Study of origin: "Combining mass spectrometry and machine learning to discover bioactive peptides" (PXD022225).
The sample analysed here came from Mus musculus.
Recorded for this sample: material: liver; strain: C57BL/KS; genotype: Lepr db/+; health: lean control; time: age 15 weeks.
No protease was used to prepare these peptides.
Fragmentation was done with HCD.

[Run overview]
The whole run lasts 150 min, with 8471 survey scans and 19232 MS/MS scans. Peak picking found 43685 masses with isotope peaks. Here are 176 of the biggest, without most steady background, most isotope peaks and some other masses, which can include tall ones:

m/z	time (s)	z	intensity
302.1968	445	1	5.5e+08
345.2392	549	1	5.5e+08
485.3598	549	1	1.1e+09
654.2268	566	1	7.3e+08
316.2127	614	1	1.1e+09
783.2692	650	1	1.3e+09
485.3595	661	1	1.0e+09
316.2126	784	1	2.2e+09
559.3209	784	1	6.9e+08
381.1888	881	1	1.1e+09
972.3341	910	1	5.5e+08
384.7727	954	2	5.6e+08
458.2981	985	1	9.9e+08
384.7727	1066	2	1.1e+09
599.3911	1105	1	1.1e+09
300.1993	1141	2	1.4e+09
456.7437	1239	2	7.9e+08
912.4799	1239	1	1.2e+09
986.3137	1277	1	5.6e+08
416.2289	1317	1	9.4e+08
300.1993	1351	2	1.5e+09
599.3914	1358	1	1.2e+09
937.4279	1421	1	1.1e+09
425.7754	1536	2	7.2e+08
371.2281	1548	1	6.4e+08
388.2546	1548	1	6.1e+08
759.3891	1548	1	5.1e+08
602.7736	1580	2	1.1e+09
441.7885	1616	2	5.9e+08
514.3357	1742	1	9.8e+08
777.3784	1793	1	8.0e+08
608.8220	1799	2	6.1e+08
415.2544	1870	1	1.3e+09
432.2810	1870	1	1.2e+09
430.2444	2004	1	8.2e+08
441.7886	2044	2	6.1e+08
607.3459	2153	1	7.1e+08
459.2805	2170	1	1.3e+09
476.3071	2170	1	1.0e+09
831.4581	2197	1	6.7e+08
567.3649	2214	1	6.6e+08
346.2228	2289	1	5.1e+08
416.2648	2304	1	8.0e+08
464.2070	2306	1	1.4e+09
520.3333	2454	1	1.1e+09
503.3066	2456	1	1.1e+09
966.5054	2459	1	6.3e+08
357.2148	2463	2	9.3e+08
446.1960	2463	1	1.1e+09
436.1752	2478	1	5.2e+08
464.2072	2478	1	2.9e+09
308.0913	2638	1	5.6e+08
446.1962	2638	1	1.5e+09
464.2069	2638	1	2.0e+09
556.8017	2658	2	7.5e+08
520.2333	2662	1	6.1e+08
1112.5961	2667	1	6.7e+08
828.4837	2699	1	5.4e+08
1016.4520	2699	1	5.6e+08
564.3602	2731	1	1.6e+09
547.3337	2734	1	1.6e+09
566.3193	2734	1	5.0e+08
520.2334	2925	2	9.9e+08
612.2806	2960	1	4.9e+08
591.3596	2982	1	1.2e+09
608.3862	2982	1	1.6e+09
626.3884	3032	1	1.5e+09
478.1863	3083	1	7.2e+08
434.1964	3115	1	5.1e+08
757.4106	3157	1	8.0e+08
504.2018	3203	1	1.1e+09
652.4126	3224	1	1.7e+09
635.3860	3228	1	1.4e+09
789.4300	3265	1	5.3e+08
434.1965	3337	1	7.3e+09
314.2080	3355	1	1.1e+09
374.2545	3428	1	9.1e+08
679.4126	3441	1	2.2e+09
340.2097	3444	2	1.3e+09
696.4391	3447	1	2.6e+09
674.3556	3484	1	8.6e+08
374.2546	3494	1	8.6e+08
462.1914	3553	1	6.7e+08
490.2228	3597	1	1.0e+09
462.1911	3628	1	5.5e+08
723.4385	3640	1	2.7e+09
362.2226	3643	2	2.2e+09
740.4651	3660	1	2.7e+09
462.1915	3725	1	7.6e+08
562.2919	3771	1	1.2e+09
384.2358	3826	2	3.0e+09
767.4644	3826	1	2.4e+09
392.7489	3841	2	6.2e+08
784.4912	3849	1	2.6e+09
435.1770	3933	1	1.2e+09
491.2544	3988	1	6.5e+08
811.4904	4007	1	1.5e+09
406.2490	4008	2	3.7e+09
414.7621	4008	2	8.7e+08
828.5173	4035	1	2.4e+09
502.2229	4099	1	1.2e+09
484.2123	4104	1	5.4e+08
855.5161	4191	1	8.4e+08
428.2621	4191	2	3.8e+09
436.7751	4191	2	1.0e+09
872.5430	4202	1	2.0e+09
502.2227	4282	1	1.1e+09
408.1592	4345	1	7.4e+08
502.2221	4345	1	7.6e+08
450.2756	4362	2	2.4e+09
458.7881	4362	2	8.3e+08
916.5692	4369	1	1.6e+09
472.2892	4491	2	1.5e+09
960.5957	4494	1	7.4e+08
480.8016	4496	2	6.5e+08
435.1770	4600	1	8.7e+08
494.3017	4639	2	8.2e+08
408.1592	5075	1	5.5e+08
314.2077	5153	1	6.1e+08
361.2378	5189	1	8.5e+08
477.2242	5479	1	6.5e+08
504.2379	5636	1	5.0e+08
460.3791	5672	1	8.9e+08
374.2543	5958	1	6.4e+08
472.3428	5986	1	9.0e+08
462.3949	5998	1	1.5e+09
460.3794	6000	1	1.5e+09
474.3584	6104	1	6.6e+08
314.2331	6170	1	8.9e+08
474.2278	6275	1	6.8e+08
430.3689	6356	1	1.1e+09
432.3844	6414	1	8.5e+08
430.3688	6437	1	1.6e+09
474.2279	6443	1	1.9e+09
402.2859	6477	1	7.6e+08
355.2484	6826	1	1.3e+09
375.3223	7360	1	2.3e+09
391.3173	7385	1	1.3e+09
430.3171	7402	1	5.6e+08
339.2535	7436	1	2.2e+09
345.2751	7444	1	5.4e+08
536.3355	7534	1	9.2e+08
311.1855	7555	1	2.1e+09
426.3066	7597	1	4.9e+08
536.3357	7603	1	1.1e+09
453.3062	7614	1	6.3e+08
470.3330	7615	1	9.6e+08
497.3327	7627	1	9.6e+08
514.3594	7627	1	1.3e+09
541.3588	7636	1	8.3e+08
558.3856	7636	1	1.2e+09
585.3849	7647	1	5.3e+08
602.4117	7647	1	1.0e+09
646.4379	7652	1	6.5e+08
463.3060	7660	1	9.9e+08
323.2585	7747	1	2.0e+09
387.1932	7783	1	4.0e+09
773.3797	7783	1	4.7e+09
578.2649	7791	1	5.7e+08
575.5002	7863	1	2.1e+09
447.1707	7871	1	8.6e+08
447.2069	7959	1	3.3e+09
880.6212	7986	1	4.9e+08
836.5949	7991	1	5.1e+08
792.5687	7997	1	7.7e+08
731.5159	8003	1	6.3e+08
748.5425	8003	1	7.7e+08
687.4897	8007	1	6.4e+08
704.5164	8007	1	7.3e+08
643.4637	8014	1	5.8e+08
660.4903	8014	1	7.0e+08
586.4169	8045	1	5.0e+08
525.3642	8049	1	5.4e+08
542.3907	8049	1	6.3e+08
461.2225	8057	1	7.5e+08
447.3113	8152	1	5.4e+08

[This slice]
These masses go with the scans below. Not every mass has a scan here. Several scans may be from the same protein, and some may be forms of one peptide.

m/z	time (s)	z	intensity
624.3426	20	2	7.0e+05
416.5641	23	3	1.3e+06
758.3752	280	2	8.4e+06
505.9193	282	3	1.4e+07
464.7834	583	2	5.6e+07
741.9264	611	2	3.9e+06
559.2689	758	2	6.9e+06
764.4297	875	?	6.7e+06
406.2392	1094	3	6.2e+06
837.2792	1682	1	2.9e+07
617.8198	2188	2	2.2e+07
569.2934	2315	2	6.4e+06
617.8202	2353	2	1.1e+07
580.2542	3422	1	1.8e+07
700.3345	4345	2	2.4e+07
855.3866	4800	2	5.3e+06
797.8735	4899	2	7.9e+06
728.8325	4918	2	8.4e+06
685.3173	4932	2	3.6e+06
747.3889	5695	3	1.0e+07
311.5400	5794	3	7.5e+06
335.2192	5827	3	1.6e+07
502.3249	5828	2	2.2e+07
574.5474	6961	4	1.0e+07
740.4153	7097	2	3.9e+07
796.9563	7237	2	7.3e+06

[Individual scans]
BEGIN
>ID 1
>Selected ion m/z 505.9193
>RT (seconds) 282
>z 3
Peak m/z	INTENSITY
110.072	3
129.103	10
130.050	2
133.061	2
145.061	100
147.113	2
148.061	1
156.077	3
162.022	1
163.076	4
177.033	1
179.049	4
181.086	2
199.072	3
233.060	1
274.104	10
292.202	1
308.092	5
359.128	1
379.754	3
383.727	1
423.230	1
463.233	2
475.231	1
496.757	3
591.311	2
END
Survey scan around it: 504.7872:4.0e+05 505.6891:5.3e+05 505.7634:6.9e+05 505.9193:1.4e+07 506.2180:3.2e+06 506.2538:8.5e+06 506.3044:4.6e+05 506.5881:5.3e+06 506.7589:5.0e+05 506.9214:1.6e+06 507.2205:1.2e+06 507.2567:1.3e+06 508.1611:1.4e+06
Annotated peaks:
ion	m/z
y1	147.11
y5	591.31
y12+++	463.23
y1-H2O	129.10
H immonium	110.07
Proposed peptide: GAHDVSKTESTQQK, probability 0.60

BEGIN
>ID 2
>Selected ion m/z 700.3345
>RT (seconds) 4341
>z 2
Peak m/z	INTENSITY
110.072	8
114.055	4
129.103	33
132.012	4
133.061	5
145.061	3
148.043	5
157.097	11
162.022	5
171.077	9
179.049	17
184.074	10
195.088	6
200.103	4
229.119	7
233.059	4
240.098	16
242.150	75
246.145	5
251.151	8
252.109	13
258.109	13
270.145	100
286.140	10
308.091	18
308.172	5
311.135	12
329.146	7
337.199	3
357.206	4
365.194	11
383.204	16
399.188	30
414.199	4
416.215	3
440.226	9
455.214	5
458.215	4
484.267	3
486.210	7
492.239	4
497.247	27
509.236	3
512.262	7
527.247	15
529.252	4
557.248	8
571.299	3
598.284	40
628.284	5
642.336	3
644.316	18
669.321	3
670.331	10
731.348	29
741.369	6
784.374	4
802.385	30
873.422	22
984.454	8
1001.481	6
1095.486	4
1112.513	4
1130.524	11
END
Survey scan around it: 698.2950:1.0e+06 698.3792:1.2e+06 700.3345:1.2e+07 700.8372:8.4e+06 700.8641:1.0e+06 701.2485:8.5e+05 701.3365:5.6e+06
Annotated peaks:
ion	m/z
y1	133.06
y2	246.15
y3	383.20
y4	440.23
y5	497.25
y6	644.32
y7	731.35
y8	802.39
y9	873.42
y10	1001.48
y11	1130.52
b1	114.06
b2	171.08
b3	270.15
b4	399.19
b5	527.25
b6	598.28
b7	669.32
y2-NH3	229.12
y3-H2O	365.19
y8-H2O	784.37
y10-NH3	984.45
y10-H2O++	492.24
y11-H2O	1112.51
y11-NH3++	557.25
b5-H2O	509.24
a3	242.15
internal-GV-CO	129.10
internal-GV	157.10
internal-GH	195.09
internal-QA	200.10
internal-EQ-H2O	240.10
internal-HL	251.15
internal-GGH	252.11
internal-EQ	258.11
internal-GVE	286.14
internal-GHL	308.17
internal-EQA-H2O	311.14
internal-EQA	329.15
internal-GVEQ	414.20
H immonium	110.07
Proposed peptide: [Acetyl]-AGVEQAASFGGHLN, probability 0.99

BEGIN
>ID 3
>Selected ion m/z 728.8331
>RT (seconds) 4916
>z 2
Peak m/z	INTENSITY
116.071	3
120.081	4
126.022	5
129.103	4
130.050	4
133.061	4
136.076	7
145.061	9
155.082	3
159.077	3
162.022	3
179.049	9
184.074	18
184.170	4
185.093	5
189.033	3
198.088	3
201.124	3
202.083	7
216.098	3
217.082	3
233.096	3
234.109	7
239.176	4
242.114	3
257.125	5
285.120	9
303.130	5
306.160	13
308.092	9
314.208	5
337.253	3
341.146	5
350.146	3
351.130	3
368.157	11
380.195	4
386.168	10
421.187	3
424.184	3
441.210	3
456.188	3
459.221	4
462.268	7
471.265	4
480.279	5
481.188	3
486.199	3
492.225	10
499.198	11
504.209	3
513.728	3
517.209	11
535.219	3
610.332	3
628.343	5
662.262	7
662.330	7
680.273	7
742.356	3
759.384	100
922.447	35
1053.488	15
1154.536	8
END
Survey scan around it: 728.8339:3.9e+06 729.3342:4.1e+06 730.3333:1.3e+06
Annotated peaks:
ion	m/z
y2	306.16
y3	421.19
y4	492.23
y6	662.33
y7	759.38
y7++	380.20
y8	922.45
y9	1053.49
y10	1154.54
b2	145.06
b3	202.08
b4	303.13
b6	535.22
y7-NH3	742.36
b3-H2O	184.07
b4-H2O	285.12
b5-H2O	386.17
b6-H2O	517.21
b7-H2O	680.27
internal-PG	155.08
internal-GT	159.08
internal-GGT-H2O	198.09
internal-GGT	216.10
internal-TM	233.10
internal-PGIADR	610.33
Y immonium	136.08
Proposed peptide: SGGTTMYPGIADRM, probability 0.99

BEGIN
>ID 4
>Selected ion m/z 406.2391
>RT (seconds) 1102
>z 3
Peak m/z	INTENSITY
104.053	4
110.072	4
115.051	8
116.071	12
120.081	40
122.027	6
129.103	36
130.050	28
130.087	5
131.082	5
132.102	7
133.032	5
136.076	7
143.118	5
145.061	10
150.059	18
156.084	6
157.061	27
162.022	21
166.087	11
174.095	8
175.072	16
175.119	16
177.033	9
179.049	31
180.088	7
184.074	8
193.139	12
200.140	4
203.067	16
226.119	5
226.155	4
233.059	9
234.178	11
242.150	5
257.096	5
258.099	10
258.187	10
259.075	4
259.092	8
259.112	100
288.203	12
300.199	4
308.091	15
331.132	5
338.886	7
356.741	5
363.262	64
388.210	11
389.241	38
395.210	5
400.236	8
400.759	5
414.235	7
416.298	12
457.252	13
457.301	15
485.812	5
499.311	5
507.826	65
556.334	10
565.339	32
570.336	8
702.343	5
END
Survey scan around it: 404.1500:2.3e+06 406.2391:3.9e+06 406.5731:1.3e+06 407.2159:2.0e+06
Annotated peaks:
ion	m/z
y1	175.12
y2	288.20
y3	416.30
y4++	258.19
y6++	400.76
y7++	457.30
y8++	507.83
y8+++	338.89
y9++	565.34
b2	203.07
b6	702.34
y3-NH3++	200.14
y8-NH3++	499.31
y9-H2O++	556.33
a2	175.07
precursor-H2O+++	400.24
Proposed peptide: SDTLREVKLR, probability 0.99

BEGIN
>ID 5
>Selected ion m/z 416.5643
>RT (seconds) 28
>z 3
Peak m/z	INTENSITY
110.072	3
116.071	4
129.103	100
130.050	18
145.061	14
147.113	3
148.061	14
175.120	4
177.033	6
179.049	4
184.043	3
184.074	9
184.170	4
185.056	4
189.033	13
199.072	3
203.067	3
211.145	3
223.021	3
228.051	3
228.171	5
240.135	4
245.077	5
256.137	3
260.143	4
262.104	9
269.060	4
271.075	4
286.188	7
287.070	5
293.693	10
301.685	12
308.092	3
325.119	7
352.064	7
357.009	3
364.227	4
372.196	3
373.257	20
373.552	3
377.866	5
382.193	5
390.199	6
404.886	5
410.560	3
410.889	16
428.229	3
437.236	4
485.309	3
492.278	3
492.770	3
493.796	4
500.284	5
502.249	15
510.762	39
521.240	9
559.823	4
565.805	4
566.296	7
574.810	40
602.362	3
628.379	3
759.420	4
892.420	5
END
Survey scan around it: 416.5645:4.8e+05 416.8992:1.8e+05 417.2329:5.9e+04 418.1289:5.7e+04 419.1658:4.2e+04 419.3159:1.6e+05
Annotated peaks:
ion	m/z
y1	148.06
y2	262.10
y3	390.20
y4	521.24
y6++	382.19
y7	892.42
y8++	510.76
y9++	574.81
b2	228.17
b4	485.31
b6++	364.23
b8++	493.80
y1-H2O	130.05
y2-NH3	245.08
y8-NH3++	502.25
y9-H2O++	565.81
y9-NH3++	566.30
b2-NH3	211.15
precursor-H2O+++	410.56
precursor-NH3+++	410.89
internal-KKEN	500.28
Proposed peptide: VKKENKMKNE, probability 0.99

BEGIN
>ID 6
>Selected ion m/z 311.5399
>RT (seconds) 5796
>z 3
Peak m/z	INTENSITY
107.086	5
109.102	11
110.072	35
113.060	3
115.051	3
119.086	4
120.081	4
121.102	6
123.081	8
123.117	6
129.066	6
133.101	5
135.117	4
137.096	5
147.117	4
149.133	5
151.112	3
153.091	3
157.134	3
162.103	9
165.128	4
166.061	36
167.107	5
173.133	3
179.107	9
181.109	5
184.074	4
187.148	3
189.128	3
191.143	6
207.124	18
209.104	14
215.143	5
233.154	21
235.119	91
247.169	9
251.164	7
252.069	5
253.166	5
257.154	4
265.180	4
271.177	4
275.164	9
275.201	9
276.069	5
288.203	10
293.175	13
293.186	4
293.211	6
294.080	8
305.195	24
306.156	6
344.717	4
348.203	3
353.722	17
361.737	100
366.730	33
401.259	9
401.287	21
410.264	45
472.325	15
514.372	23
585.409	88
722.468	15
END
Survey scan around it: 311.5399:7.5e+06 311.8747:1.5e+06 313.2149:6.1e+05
Annotated peaks:
ion	m/z
y2	288.20
y3	401.29
y4	514.37
y5	585.41
y5++	293.21
y6	722.47
y6++	361.74
y7++	410.26
b3	348.20
b7++	401.26
y2-NH3	271.18
internal-HA-CO	181.11
internal-PH-CO	207.12
internal-HA	209.10
internal-PH	235.12
internal-PHA	306.16
H immonium	110.07
Proposed peptide: LPHAILRL, probability 0.99

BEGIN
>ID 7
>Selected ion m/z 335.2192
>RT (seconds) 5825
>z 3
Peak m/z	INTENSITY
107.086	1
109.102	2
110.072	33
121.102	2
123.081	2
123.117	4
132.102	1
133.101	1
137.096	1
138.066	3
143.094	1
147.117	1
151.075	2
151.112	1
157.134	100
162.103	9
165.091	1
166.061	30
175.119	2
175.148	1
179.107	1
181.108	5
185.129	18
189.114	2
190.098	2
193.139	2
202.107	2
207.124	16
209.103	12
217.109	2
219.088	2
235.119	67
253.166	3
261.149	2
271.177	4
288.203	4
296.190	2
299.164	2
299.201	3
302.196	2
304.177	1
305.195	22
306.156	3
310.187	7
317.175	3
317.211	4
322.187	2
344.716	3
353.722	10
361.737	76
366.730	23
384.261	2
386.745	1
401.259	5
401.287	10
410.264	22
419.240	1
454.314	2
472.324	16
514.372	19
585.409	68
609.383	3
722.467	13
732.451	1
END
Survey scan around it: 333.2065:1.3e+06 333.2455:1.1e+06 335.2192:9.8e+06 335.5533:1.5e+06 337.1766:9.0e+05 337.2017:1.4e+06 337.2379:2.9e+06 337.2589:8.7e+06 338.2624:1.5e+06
Relative to scan 6, this peptide measures about 71.04 Da heavier. Recurring here: scan 6's y2, y3, y4, y5, y6, y6++ and y7++. Shifted by that mass: that scan's b3 to 419.24 (b4 here).
Annotated peaks:
ion	m/z
y1	132.10
y2	288.20
y3	401.29
y4	514.37
y5	585.41
y6	722.47
y6++	361.74
y7++	410.26
b2	185.13
b4	419.24
y2-NH3	271.18
y3-NH3	384.26
a2	157.13
internal-HA-CO	181.11
internal-PH-CO	207.12
internal-HA	209.10
internal-PH	235.12
internal-PHA	306.16
internal-HAI	322.19
internal-AILR	454.31
H immonium	110.07
Proposed peptide: ALPHAILRL, probability 0.99

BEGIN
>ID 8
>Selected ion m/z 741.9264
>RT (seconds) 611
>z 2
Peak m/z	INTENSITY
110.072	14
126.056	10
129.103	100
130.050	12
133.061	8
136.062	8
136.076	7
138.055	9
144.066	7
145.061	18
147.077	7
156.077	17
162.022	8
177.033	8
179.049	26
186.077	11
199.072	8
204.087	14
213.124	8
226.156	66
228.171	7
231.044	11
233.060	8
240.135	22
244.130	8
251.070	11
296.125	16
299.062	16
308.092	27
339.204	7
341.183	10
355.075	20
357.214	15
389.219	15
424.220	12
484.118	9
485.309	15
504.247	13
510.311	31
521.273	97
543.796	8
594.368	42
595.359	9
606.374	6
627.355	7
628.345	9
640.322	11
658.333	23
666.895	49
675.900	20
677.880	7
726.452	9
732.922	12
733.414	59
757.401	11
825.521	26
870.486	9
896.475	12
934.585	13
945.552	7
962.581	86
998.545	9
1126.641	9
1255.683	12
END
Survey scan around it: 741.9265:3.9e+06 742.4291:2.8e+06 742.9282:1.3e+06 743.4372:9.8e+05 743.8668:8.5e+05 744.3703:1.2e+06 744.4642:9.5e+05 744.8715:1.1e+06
Annotated peaks:
ion	m/z
y1	133.06
y2	296.13
y3	424.22
y4	521.27
y5	658.33
y6	757.40
y7	870.49
y8	998.55
y9	1126.64
y10	1255.68
y10++	628.35
y11++	677.88
b2	228.17
b3	357.21
b4	485.31
b6	726.45
b7	825.52
b8	962.58
b10++	594.37
b11++	675.90
y4-NH3	504.25
b3-H2O	339.20
b5-H2O	595.36
b8-NH3	945.55
b11-H2O++	666.90
a8	934.59
precursor-H2O++	732.92
precursor-NH3++	733.41
internal-PK	226.16
internal-PKY	389.22
H immonium	110.07
Y immonium	136.08
Proposed peptide: KVEKQIVHPKYN, probability 0.99

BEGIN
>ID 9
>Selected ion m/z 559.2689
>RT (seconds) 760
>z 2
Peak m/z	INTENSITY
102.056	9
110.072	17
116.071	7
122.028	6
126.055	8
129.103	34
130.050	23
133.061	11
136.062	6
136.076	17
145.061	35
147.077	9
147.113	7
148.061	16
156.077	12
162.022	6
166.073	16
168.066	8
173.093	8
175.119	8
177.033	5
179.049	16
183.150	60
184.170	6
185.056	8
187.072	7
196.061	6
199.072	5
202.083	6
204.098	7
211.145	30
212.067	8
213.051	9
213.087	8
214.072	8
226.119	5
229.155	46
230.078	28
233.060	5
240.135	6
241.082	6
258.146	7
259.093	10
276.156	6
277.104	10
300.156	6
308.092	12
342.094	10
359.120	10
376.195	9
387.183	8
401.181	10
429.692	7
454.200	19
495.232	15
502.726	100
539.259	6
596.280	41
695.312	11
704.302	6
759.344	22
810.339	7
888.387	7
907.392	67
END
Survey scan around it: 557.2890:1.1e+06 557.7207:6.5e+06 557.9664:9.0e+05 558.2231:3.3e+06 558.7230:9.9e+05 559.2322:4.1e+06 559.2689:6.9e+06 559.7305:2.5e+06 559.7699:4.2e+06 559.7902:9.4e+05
Annotated peaks:
ion	m/z
y1	147.08
y2	204.10
y5	495.23
y7	695.31
y8	810.34
y9	907.39
y9++	454.20
y10++	502.73
b2	211.15
y1-NH3	130.05
y2-NH3	187.07
a2	183.15
E immonium	102.06
H immonium	110.07
Proposed peptide: LPPDAEGPHGQ, probability 0.99

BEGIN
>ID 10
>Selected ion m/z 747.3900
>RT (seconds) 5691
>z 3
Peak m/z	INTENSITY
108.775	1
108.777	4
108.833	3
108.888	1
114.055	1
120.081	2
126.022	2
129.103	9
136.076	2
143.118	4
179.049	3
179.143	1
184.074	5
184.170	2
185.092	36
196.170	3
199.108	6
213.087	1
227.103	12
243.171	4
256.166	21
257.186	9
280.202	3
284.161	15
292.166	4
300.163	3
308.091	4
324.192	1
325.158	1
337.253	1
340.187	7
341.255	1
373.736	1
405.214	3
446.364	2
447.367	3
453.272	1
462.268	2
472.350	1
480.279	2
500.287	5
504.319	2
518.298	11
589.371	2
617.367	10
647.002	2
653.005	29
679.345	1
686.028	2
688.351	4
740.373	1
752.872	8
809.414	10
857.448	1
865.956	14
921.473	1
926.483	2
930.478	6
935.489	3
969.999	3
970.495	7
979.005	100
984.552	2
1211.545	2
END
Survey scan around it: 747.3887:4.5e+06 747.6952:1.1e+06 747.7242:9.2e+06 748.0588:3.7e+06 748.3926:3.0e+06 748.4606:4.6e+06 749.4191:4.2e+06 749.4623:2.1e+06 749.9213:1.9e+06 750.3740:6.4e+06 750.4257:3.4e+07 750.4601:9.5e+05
Annotated peaks:
ion	m/z
y6++	373.74
y11++	688.35
y12++	752.87
y13++	809.41
y14++	865.96
y15++	930.48
y16++	979.01
y16+++	653.01
y17+++	686.03
b1	114.06
b2	185.09
b3	284.16
y11-H2O++	679.35
y14-NH3++	857.45
y15-H2O++	921.47
y16-H2O++	970.00
y16-NH3++	970.50
a3	256.17
internal-PE-CO	199.11
internal-PE	227.10
internal-PEL	340.19
internal-PELL	453.27
Proposed peptide: [Acetyl]-AAVPELLEQQEEDRSKLRS, probability 0.99

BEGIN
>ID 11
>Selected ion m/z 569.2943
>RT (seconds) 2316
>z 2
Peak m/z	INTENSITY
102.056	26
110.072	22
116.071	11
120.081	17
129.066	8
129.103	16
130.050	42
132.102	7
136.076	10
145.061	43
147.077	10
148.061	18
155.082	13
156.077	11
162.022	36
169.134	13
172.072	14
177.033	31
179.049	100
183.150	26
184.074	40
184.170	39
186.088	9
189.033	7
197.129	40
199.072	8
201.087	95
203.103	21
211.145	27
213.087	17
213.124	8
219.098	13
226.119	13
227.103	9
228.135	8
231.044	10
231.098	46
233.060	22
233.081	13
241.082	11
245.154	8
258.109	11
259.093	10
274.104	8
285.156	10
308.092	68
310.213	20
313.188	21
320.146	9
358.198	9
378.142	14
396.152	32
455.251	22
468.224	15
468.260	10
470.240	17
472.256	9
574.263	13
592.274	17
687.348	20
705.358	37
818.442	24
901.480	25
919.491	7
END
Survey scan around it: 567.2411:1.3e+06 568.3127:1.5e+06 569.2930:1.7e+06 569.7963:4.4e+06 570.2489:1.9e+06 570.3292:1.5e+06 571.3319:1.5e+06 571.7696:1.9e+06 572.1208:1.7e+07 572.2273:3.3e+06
Annotated peaks:
ion	m/z
y2	219.10
y3	320.15
b2	259.09
b3	396.15
b5	592.27
b6	705.36
b7	818.44
b8	919.49
y2-H2O	201.09
b2-H2O	241.08
b3-H2O	378.14
b5-H2O	574.26
b6-H2O	687.35
b8-H2O	901.48
a1	102.06
a2	231.10
internal-PVL	310.21
H immonium	110.07
Proposed peptide: EEHPVLLTEA, probability 0.99

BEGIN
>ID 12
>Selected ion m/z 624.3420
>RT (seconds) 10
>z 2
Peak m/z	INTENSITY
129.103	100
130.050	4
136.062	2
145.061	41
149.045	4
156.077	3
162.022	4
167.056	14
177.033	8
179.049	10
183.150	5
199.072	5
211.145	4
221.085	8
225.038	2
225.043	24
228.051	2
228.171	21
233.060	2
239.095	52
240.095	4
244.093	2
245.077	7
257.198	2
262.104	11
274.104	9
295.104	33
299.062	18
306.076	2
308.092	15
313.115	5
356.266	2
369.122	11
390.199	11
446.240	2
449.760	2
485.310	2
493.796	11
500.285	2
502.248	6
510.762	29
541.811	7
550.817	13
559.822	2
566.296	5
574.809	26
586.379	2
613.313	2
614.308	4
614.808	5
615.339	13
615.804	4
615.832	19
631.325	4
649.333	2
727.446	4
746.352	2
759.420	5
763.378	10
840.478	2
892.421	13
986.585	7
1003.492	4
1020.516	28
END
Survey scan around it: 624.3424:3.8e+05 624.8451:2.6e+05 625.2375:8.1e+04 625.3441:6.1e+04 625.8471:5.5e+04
The same neutral mass as scan 5, in a different charge state and at about the same time. Shared peaks include that scan's b2, b4, b8++, y2, y3, y7, y8++ and y9++.
Annotated peaks:
ion	m/z
y2	262.10
y3	390.20
y5	649.33
y6	763.38
y7	892.42
y8	1020.52
y8++	510.76
y9++	574.81
b2	228.17
b3	356.27
b4	485.31
b6	727.45
b8	986.59
b8++	493.80
b9++	550.82
y1-H2O	130.05
y2-H2O	244.09
y2-NH3	245.08
y5-H2O	631.33
y6-NH3	746.35
y8-NH3	1003.49
y8-NH3++	502.25
y9-NH3++	566.30
b2-NH3	211.15
b7-H2O	840.48
b9-H2O++	541.81
precursor-H2O++	615.34
precursor-NH3++	615.83
internal-KKEN	500.29
Proposed peptide: VKKENKMKNE, probability 0.99

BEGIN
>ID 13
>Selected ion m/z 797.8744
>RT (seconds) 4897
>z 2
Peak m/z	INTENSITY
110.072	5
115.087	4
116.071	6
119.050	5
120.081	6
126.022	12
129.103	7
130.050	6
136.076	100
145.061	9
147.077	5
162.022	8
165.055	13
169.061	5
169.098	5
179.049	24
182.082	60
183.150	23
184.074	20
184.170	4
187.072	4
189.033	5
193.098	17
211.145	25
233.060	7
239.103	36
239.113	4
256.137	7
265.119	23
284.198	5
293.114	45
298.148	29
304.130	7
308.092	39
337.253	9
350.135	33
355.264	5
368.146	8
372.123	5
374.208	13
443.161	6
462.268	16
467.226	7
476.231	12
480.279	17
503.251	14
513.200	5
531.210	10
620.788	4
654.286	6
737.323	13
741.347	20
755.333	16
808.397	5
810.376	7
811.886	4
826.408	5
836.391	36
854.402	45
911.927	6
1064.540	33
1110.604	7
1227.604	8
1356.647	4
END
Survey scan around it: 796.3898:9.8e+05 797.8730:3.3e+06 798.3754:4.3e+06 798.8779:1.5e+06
Annotated peaks:
ion	m/z
y1	182.08
y2	239.10
y3	368.15
y4	531.21
y6	741.35
b2	145.06
b7	654.29
b8	755.33
b9	854.40
b10++	476.23
b11	1064.54
b12	1227.60
b13	1356.65
y3-H2O	350.14
y4-H2O	513.20
b8-H2O	737.32
b9-H2O	836.39
b10-H2O++	467.23
a9	826.41
internal-EG-H2O	169.06
internal-PI-CO	183.15
internal-EG	187.07
internal-PI	211.15
internal-TH	239.11
internal-YE-CO	265.12
internal-YE	293.11
internal-PIY	374.21
internal-PIYE	503.25
H immonium	110.07
Y immonium	136.08
Proposed peptide: SGDGVTHTVPIYEGY, probability 0.99

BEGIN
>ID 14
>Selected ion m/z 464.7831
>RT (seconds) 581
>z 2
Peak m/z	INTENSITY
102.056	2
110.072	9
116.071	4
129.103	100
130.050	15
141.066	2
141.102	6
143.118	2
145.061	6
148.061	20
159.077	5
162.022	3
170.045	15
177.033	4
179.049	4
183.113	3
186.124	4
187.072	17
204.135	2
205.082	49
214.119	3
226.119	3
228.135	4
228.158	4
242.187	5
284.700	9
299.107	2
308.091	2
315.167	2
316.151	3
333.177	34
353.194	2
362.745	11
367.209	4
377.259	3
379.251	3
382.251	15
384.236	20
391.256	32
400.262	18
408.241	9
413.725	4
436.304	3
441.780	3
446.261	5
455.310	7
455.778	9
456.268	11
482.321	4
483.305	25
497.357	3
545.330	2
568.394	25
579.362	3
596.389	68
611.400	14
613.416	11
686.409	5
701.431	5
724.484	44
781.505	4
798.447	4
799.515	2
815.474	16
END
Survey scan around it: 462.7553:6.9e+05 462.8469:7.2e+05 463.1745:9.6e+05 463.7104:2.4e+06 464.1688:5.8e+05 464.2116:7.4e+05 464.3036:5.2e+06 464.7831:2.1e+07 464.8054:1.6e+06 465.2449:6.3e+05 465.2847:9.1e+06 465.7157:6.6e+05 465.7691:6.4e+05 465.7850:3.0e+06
Annotated peaks:
ion	m/z
y1	148.06
y2	205.08
y3	333.18
y4	446.26
y5	545.33
y6	701.43
y7	815.47
y7++	408.24
b2	228.14
b3	384.24
b4	483.31
b5	596.39
b6	724.48
b6++	362.75
b7	781.51
b7++	391.26
y1-H2O	130.05
y2-H2O	187.07
y3-H2O	315.17
y3-NH3	316.15
y7-NH3	798.45
b3-NH3	367.21
b5-NH3	579.36
b7-H2O++	382.25
a4	455.31
a5	568.39
precursor-H2O++	455.78
precursor-NH3++	456.27
internal-KG	186.12
internal-IK	242.19
internal-RVIK	497.36
E immonium	102.06
Proposed peptide: INRVIKGE, probability 0.99

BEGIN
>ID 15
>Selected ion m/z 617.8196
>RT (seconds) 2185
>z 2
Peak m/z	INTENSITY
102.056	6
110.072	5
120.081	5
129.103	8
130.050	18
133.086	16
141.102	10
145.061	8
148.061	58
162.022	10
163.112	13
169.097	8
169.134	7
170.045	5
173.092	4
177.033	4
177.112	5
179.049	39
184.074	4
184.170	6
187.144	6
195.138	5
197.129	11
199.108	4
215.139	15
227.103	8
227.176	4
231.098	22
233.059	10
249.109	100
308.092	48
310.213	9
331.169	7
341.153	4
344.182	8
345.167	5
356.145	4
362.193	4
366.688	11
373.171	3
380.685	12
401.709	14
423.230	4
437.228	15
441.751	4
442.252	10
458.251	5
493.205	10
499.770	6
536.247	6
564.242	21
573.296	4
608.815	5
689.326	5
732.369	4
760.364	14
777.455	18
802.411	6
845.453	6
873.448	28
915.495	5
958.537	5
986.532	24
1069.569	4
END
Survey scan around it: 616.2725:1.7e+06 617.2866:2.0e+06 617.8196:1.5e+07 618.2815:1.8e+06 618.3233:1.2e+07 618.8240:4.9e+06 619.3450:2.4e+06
Annotated peaks:
ion	m/z
y1	148.06
y2	249.11
y3	362.19
b2	169.10
b5	564.24
b7	760.36
b7++	380.69
b8	873.45
b8++	437.23
b9	986.53
y1-H2O	130.05
y2-H2O	231.10
y3-H2O	344.18
y10-H2O++	573.30
b10-H2O	1069.57
a2	141.10
a5	536.25
a7	732.37
a8	845.45
a9	958.54
precursor-H2O++	608.82
internal-PV-CO	169.13
internal-LT-CO	187.14
internal-PV	197.13
internal-PE-CO	199.11
internal-LT	215.14
internal-PE	227.10
internal-LL	227.18
internal-PVL	310.21
internal-PEE	356.15
internal-PEEH	493.21
internal-PEEHPV	689.33
E immonium	102.06
H immonium	110.07
Proposed peptide: APEEHPVLLTE, probability 0.95

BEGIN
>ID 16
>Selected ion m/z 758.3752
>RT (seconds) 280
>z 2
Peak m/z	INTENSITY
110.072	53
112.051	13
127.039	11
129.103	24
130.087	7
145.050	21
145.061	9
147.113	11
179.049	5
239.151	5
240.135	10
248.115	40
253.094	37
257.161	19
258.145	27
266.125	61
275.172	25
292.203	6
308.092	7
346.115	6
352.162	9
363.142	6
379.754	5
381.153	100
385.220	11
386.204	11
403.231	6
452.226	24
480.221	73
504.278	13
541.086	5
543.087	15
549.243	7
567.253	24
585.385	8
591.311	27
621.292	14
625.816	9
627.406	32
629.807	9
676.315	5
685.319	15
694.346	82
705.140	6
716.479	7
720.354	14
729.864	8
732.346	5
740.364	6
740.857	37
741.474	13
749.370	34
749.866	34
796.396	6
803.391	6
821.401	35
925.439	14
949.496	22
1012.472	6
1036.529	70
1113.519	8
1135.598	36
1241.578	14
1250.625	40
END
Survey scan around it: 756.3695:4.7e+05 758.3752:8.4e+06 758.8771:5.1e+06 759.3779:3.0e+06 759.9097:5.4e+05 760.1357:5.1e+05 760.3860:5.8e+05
Annotated peaks:
ion	m/z
y1	147.11
y2	275.17
y3	403.23
y4	504.28
y5	591.31
y6	720.35
y7	821.40
y8	949.50
y9	1036.53
y10	1135.60
y11	1250.63
y11++	625.82
y12++	694.35
y13++	729.86
b3	266.13
b4	381.15
b5	480.22
b6	567.25
b8	796.40
b9	925.44
b10	1012.47
b11	1113.52
b12	1241.58
b12++	621.29
b13++	685.32
y1-H2O	129.10
y1-NH3	130.09
y2-H2O	257.16
y2-NH3	258.15
y3-H2O	385.22
y3-NH3	386.20
y7-H2O	803.39
b3-H2O	248.12
b4-H2O	363.14
b6-H2O	549.24
b13-H2O++	676.32
a5	452.23
precursor-H2O++	749.37
precursor-NH3++	749.87
internal-HD	253.09
internal-HDV	352.16
H immonium	110.07
Proposed peptide: GAHDVSKTESTQQK, probability 0.99

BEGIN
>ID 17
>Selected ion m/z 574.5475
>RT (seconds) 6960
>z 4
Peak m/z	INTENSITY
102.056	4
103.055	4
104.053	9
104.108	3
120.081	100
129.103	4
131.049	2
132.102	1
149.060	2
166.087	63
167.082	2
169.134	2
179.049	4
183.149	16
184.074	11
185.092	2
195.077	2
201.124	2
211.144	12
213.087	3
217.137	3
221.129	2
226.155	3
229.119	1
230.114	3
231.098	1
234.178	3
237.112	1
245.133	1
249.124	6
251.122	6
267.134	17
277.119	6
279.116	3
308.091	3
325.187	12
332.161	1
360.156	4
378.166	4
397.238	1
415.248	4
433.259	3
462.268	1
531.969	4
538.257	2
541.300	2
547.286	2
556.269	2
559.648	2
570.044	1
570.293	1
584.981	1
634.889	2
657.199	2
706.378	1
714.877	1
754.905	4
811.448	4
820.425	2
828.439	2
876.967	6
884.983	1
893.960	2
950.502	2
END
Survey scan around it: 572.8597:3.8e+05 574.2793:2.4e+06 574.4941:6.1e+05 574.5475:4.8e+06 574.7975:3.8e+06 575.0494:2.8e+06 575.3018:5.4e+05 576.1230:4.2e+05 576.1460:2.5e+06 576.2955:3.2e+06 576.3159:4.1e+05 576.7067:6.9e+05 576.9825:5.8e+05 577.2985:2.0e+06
Annotated peaks:
ion	m/z
y1	166.09
y2	267.13
b2	211.14
b3	325.19
b13++	754.91
b14++	811.45
b14+++	541.30
b15++	876.97
b15+++	584.98
b16++	950.50
y2-H2O	249.12
y3-H2O	378.17
a2	183.15
precursor-H2O++++	570.04
precursor-NH3++++	570.29
internal-ET-H2O	213.09
internal-IM-CO	217.14
internal-PK	226.16
internal-TQ	230.11
internal-ET	231.10
internal-IM	245.13
internal-MF-CO	251.12
internal-FE	277.12
internal-MF	279.12
E immonium	102.06
M immonium	104.05
F immonium	120.08
Proposed peptide: PLNPKANREKMTQIMFETF, probability 0.90

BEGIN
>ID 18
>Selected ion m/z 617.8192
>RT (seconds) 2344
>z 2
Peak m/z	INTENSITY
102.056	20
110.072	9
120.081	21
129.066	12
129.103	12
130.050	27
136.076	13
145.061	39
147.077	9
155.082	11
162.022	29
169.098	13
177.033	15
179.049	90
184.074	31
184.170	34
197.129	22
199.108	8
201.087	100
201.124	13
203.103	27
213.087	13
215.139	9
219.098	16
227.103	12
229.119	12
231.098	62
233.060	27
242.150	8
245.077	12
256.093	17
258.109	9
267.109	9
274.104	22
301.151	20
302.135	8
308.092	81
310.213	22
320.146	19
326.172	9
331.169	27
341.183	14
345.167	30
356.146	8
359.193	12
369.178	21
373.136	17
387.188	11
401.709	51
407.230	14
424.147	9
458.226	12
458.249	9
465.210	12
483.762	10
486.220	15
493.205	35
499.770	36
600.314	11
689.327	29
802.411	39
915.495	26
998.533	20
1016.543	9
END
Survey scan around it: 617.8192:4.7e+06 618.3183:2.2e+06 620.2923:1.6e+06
Against scan 11, the neutral mass is about 97.05 Da heavier. The peaks in common include that scan's y2 and y3. Shifted by that mass: scan 11's b2 to 356.15 (b3 here), b3 to 493.21 (b4 here), b5 to 689.33 (b6 here), b6 to 802.41 (b7 here), b7 to 915.50 (b8 here).
Annotated peaks:
ion	m/z
y2	219.10
y3	320.15
b2	227.10
b3	356.15
b4	493.21
b6	689.33
b6++	345.17
b7	802.41
b7++	401.71
b8	915.50
b8++	458.25
b9	1016.54
y2-H2O	201.09
y3-H2O	302.14
b9-H2O	998.53
b9-H2O++	499.77
a2	199.11
a4	465.21
internal-PVL	310.21
E immonium	102.06
H immonium	110.07
Proposed peptide: PEEHPVLLTEA, probability 0.99

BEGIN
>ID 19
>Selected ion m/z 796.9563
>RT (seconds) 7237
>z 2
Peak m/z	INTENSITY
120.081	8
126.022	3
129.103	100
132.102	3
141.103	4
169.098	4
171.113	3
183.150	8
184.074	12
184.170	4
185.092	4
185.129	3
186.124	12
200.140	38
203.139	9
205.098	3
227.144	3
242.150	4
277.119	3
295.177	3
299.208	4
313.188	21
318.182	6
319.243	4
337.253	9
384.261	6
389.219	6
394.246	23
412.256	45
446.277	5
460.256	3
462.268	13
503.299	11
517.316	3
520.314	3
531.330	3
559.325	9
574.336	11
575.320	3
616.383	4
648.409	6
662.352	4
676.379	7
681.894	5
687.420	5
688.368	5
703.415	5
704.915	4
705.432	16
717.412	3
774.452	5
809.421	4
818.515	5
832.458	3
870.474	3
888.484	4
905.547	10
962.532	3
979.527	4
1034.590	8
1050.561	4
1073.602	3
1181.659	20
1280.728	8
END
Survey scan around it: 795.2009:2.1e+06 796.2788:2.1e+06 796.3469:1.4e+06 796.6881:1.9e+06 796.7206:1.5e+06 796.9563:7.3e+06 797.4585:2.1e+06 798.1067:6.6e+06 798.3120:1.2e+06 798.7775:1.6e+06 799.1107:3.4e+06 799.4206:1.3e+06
Annotated peaks:
ion	m/z
y1	132.10
y2	203.14
y5	520.31
y6	648.41
y7	705.43
y8	818.52
y9	905.55
y10	1034.59
y11	1181.66
y12	1280.73
y13++	704.92
b2	185.09
b3	313.19
b4	412.26
b5	559.33
b6	688.37
b8	888.48
b10	1073.60
y2-H2O	185.13
b3-H2O	295.18
b4-H2O	394.25
b8-H2O	870.47
a4	384.26
a5	531.33
internal-GLA	242.15
internal-AKV	299.21
internal-FGL	318.18
internal-FGLA	389.22
internal-AKVF	446.28
F immonium	120.08
Proposed peptide: [Acetyl]-AAKVFESIGKFGLAL, probability 0.99

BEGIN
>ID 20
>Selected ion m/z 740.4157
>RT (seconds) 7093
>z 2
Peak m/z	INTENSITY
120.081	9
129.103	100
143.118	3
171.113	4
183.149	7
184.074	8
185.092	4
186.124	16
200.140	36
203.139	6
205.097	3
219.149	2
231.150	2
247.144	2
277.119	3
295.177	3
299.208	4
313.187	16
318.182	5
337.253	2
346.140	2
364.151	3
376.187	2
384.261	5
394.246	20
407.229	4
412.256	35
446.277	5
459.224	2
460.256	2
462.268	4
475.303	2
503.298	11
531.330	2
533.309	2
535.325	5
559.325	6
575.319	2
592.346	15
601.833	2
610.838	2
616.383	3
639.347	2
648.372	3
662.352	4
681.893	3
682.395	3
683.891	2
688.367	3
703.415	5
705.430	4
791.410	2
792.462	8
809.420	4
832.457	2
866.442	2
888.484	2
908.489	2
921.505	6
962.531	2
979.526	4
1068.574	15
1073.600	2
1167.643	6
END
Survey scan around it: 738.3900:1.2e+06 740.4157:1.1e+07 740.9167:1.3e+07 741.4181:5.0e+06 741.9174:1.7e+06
Against scan 19, the neutral mass is about 113.08 Da lighter. The peaks in common include that scan's b2, b3, b4, b5, b6, b8 and b10. Moved by the same mass: that scan's y5 to 407.23 (y4 here), y6 to 535.33 (y5 here), y7 to 592.35 (y6 here), y8 to 705.43 (y7 here), y9 to 792.46 (y8 here).
Annotated peaks:
ion	m/z
y2	203.14
y4	407.23
y5	535.33
y6	592.35
y7	705.43
y8	792.46
y9	921.51
y10	1068.57
y11	1167.64
y12++	648.37
y13++	683.89
b2	185.09
b3	313.19
b4	412.26
b5	559.33
b6	688.37
b8	888.48
b10	1073.60
b11++	610.84
b12++	639.35
y6-NH3	575.32
b3-H2O	295.18
b4-H2O	394.25
b11-H2O++	601.83
a4	384.26
a5	531.33
internal-AKV	299.21
internal-FGL	318.18
internal-FES-H2O	346.14
internal-FES	364.15
internal-VFE	376.19
internal-AKVF	446.28
F immonium	120.08
Proposed peptide: [Acetyl]-AAKVFESIGKFGLA, probability 0.99

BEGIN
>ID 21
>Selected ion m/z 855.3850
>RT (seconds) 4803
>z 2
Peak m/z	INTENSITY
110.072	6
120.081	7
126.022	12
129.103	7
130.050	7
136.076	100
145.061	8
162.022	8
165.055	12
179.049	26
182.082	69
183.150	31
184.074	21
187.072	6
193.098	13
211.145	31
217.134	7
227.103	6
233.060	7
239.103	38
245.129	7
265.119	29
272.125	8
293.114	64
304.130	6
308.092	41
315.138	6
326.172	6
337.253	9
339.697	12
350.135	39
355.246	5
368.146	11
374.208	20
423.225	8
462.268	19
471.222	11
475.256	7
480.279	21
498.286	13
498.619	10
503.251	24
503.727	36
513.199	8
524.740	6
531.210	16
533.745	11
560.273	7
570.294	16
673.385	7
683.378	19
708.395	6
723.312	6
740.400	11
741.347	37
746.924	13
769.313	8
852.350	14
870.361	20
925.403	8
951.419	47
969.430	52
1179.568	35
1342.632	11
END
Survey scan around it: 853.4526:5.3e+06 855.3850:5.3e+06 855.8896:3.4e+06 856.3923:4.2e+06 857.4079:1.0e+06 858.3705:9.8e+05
Against scan 13, the neutral mass is about 115.02 Da heavier. Shared peaks include scan 13's y1, y2, y3 and y6. Shifted by that mass, divided by the ion's charge: that scan's b7 to 769.31 (b8 here), b8 to 870.36 (b9 here), b9 to 969.43 (b10 here), b10++ to 533.75 (b11++ here), b11 to 1179.57 (b12 here).
Annotated peaks:
ion	m/z
y1	182.08
y2	239.10
y3	368.15
y6	741.35
b6	531.21
b8	769.31
b9	870.36
b10	969.43
b11++	533.75
b12	1179.57
b13	1342.63
y3-H2O	350.14
b6-H2O	513.20
b9-H2O	852.35
b10-H2O	951.42
b11-H2O++	524.74
internal-SG	145.06
internal-PI-CO	183.15
internal-EG	187.07
internal-PI	211.15
internal-YE-CO	265.12
internal-DGV	272.13
internal-YE	293.11
internal-PIY	374.21
internal-PIYE	503.25
internal-PIYEG	560.27
H immonium	110.07
Y immonium	136.08
Proposed peptide: DSGDGVTHTVPIYEGY, probability 0.99

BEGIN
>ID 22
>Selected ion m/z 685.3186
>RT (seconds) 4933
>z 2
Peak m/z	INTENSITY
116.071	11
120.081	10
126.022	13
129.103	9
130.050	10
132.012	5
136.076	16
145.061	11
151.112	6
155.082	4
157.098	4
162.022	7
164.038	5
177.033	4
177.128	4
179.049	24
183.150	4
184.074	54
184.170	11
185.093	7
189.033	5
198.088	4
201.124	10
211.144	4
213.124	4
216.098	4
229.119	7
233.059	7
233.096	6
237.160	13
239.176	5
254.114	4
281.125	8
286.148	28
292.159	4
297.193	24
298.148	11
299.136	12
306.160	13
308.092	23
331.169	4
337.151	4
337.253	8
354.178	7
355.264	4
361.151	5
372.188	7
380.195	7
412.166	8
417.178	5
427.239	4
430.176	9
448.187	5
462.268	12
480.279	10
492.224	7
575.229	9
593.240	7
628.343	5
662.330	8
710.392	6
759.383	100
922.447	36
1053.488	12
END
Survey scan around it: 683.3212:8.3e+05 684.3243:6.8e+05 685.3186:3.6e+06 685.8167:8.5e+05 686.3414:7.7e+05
Relative to scan 3, this peptide measures about 87.03 Da lighter. Shared peaks include scan 3's y2, y4, y6, y7, y7++, y8 and y9. Shifted by that mass: that scan's b4 to 216.10 (b3 here), b6 to 448.19 (b5 here).
Annotated peaks:
ion	m/z
y2	306.16
y4	492.22
y6	662.33
y7	759.38
y7++	380.20
y8	922.45
y9	1053.49
b3	216.10
b5	448.19
b3-H2O	198.09
b4-H2O	299.14
b5-H2O	430.18
b6-H2O	593.24
Y immonium	136.08
Proposed peptide: GGTTMYPGIADRM, probability 0.99

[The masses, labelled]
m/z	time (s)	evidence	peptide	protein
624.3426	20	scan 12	VKKENKMKNE	Ugt2b17
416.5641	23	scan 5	VKKENKMKNE	Ugt2b17
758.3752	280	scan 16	GAHDVSKTESTQQK	Mcpt4
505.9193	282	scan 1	GAHDVSKTESTQQK (uncertain)	Mcpt4, if the peptide is right
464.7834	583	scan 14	INRVIKGE	Mcpt4 (or a close relative)
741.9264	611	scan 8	KVEKQIVHPKYN	Mcpt4
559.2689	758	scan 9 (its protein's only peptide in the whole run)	LPPDAEGPHGQ	Cbr1 (rests on one peptide)
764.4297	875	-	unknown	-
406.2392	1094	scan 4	SDTLREVKLR	Mcpt4
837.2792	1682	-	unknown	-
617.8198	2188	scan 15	APEEHPVLLTE	Actb (or a close relative)
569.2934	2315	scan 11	EEHPVLLTEA	Actb (or a close relative)
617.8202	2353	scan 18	PEEHPVLLTEA	Actb (or a close relative)
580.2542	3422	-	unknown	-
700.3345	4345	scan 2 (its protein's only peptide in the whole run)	[Acetyl]-AGVEQAASFGGHLN	Metap2 (rests on one peptide)
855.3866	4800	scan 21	DSGDGVTHTVPIYEGY	Actb (or a close relative)
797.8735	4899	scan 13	SGDGVTHTVPIYEGY	Actb (or a close relative)
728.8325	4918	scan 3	SGGTTMYPGIADRM	Actb (or a close relative)
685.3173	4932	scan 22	GGTTMYPGIADRM	Actb (or a close relative)
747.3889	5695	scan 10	[Acetyl]-AAVPELLEQQEEDRSKLRS	Snx5
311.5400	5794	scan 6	LPHAILRL	Actb (or a close relative)
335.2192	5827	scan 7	ALPHAILRL	Actb (or a close relative)
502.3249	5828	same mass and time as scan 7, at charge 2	ALPHAILRL	Actb (or a close relative)
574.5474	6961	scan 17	PLNPKANREKMTQIMFETF	Actb (or a close relative)
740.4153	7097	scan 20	[Acetyl]-AAKVFESIGKFGLA	Phb1
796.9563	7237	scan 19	[Acetyl]-AAKVFESIGKFGLAL	Phb1

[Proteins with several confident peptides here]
- Scans 3, 6, 7, 11, 13, 15, 17, 18, 21 and 22: 10 peptides of Actin, cytoplasmic 1 (Actb, P60710). These scans cover residues 97-127, 154-178 and 300-313 of its 375 residues. Each could also come from a close relative.
- Scans 4, 8, 14 and 16: 4 peptides of Mast cell protease 4 (Mcpt4, P21812). These scans cover residues 76-89, 91-102, 158-167 and 239-246 of its 246 residues. 1 of the peptides could also come from a close relative. Scan 1 may belong here too.
- Scans 19 and 20: 2 peptides of Prohibitin 1 (Phb1, P67778). These scans cover residues 2-16 of its 272 residues.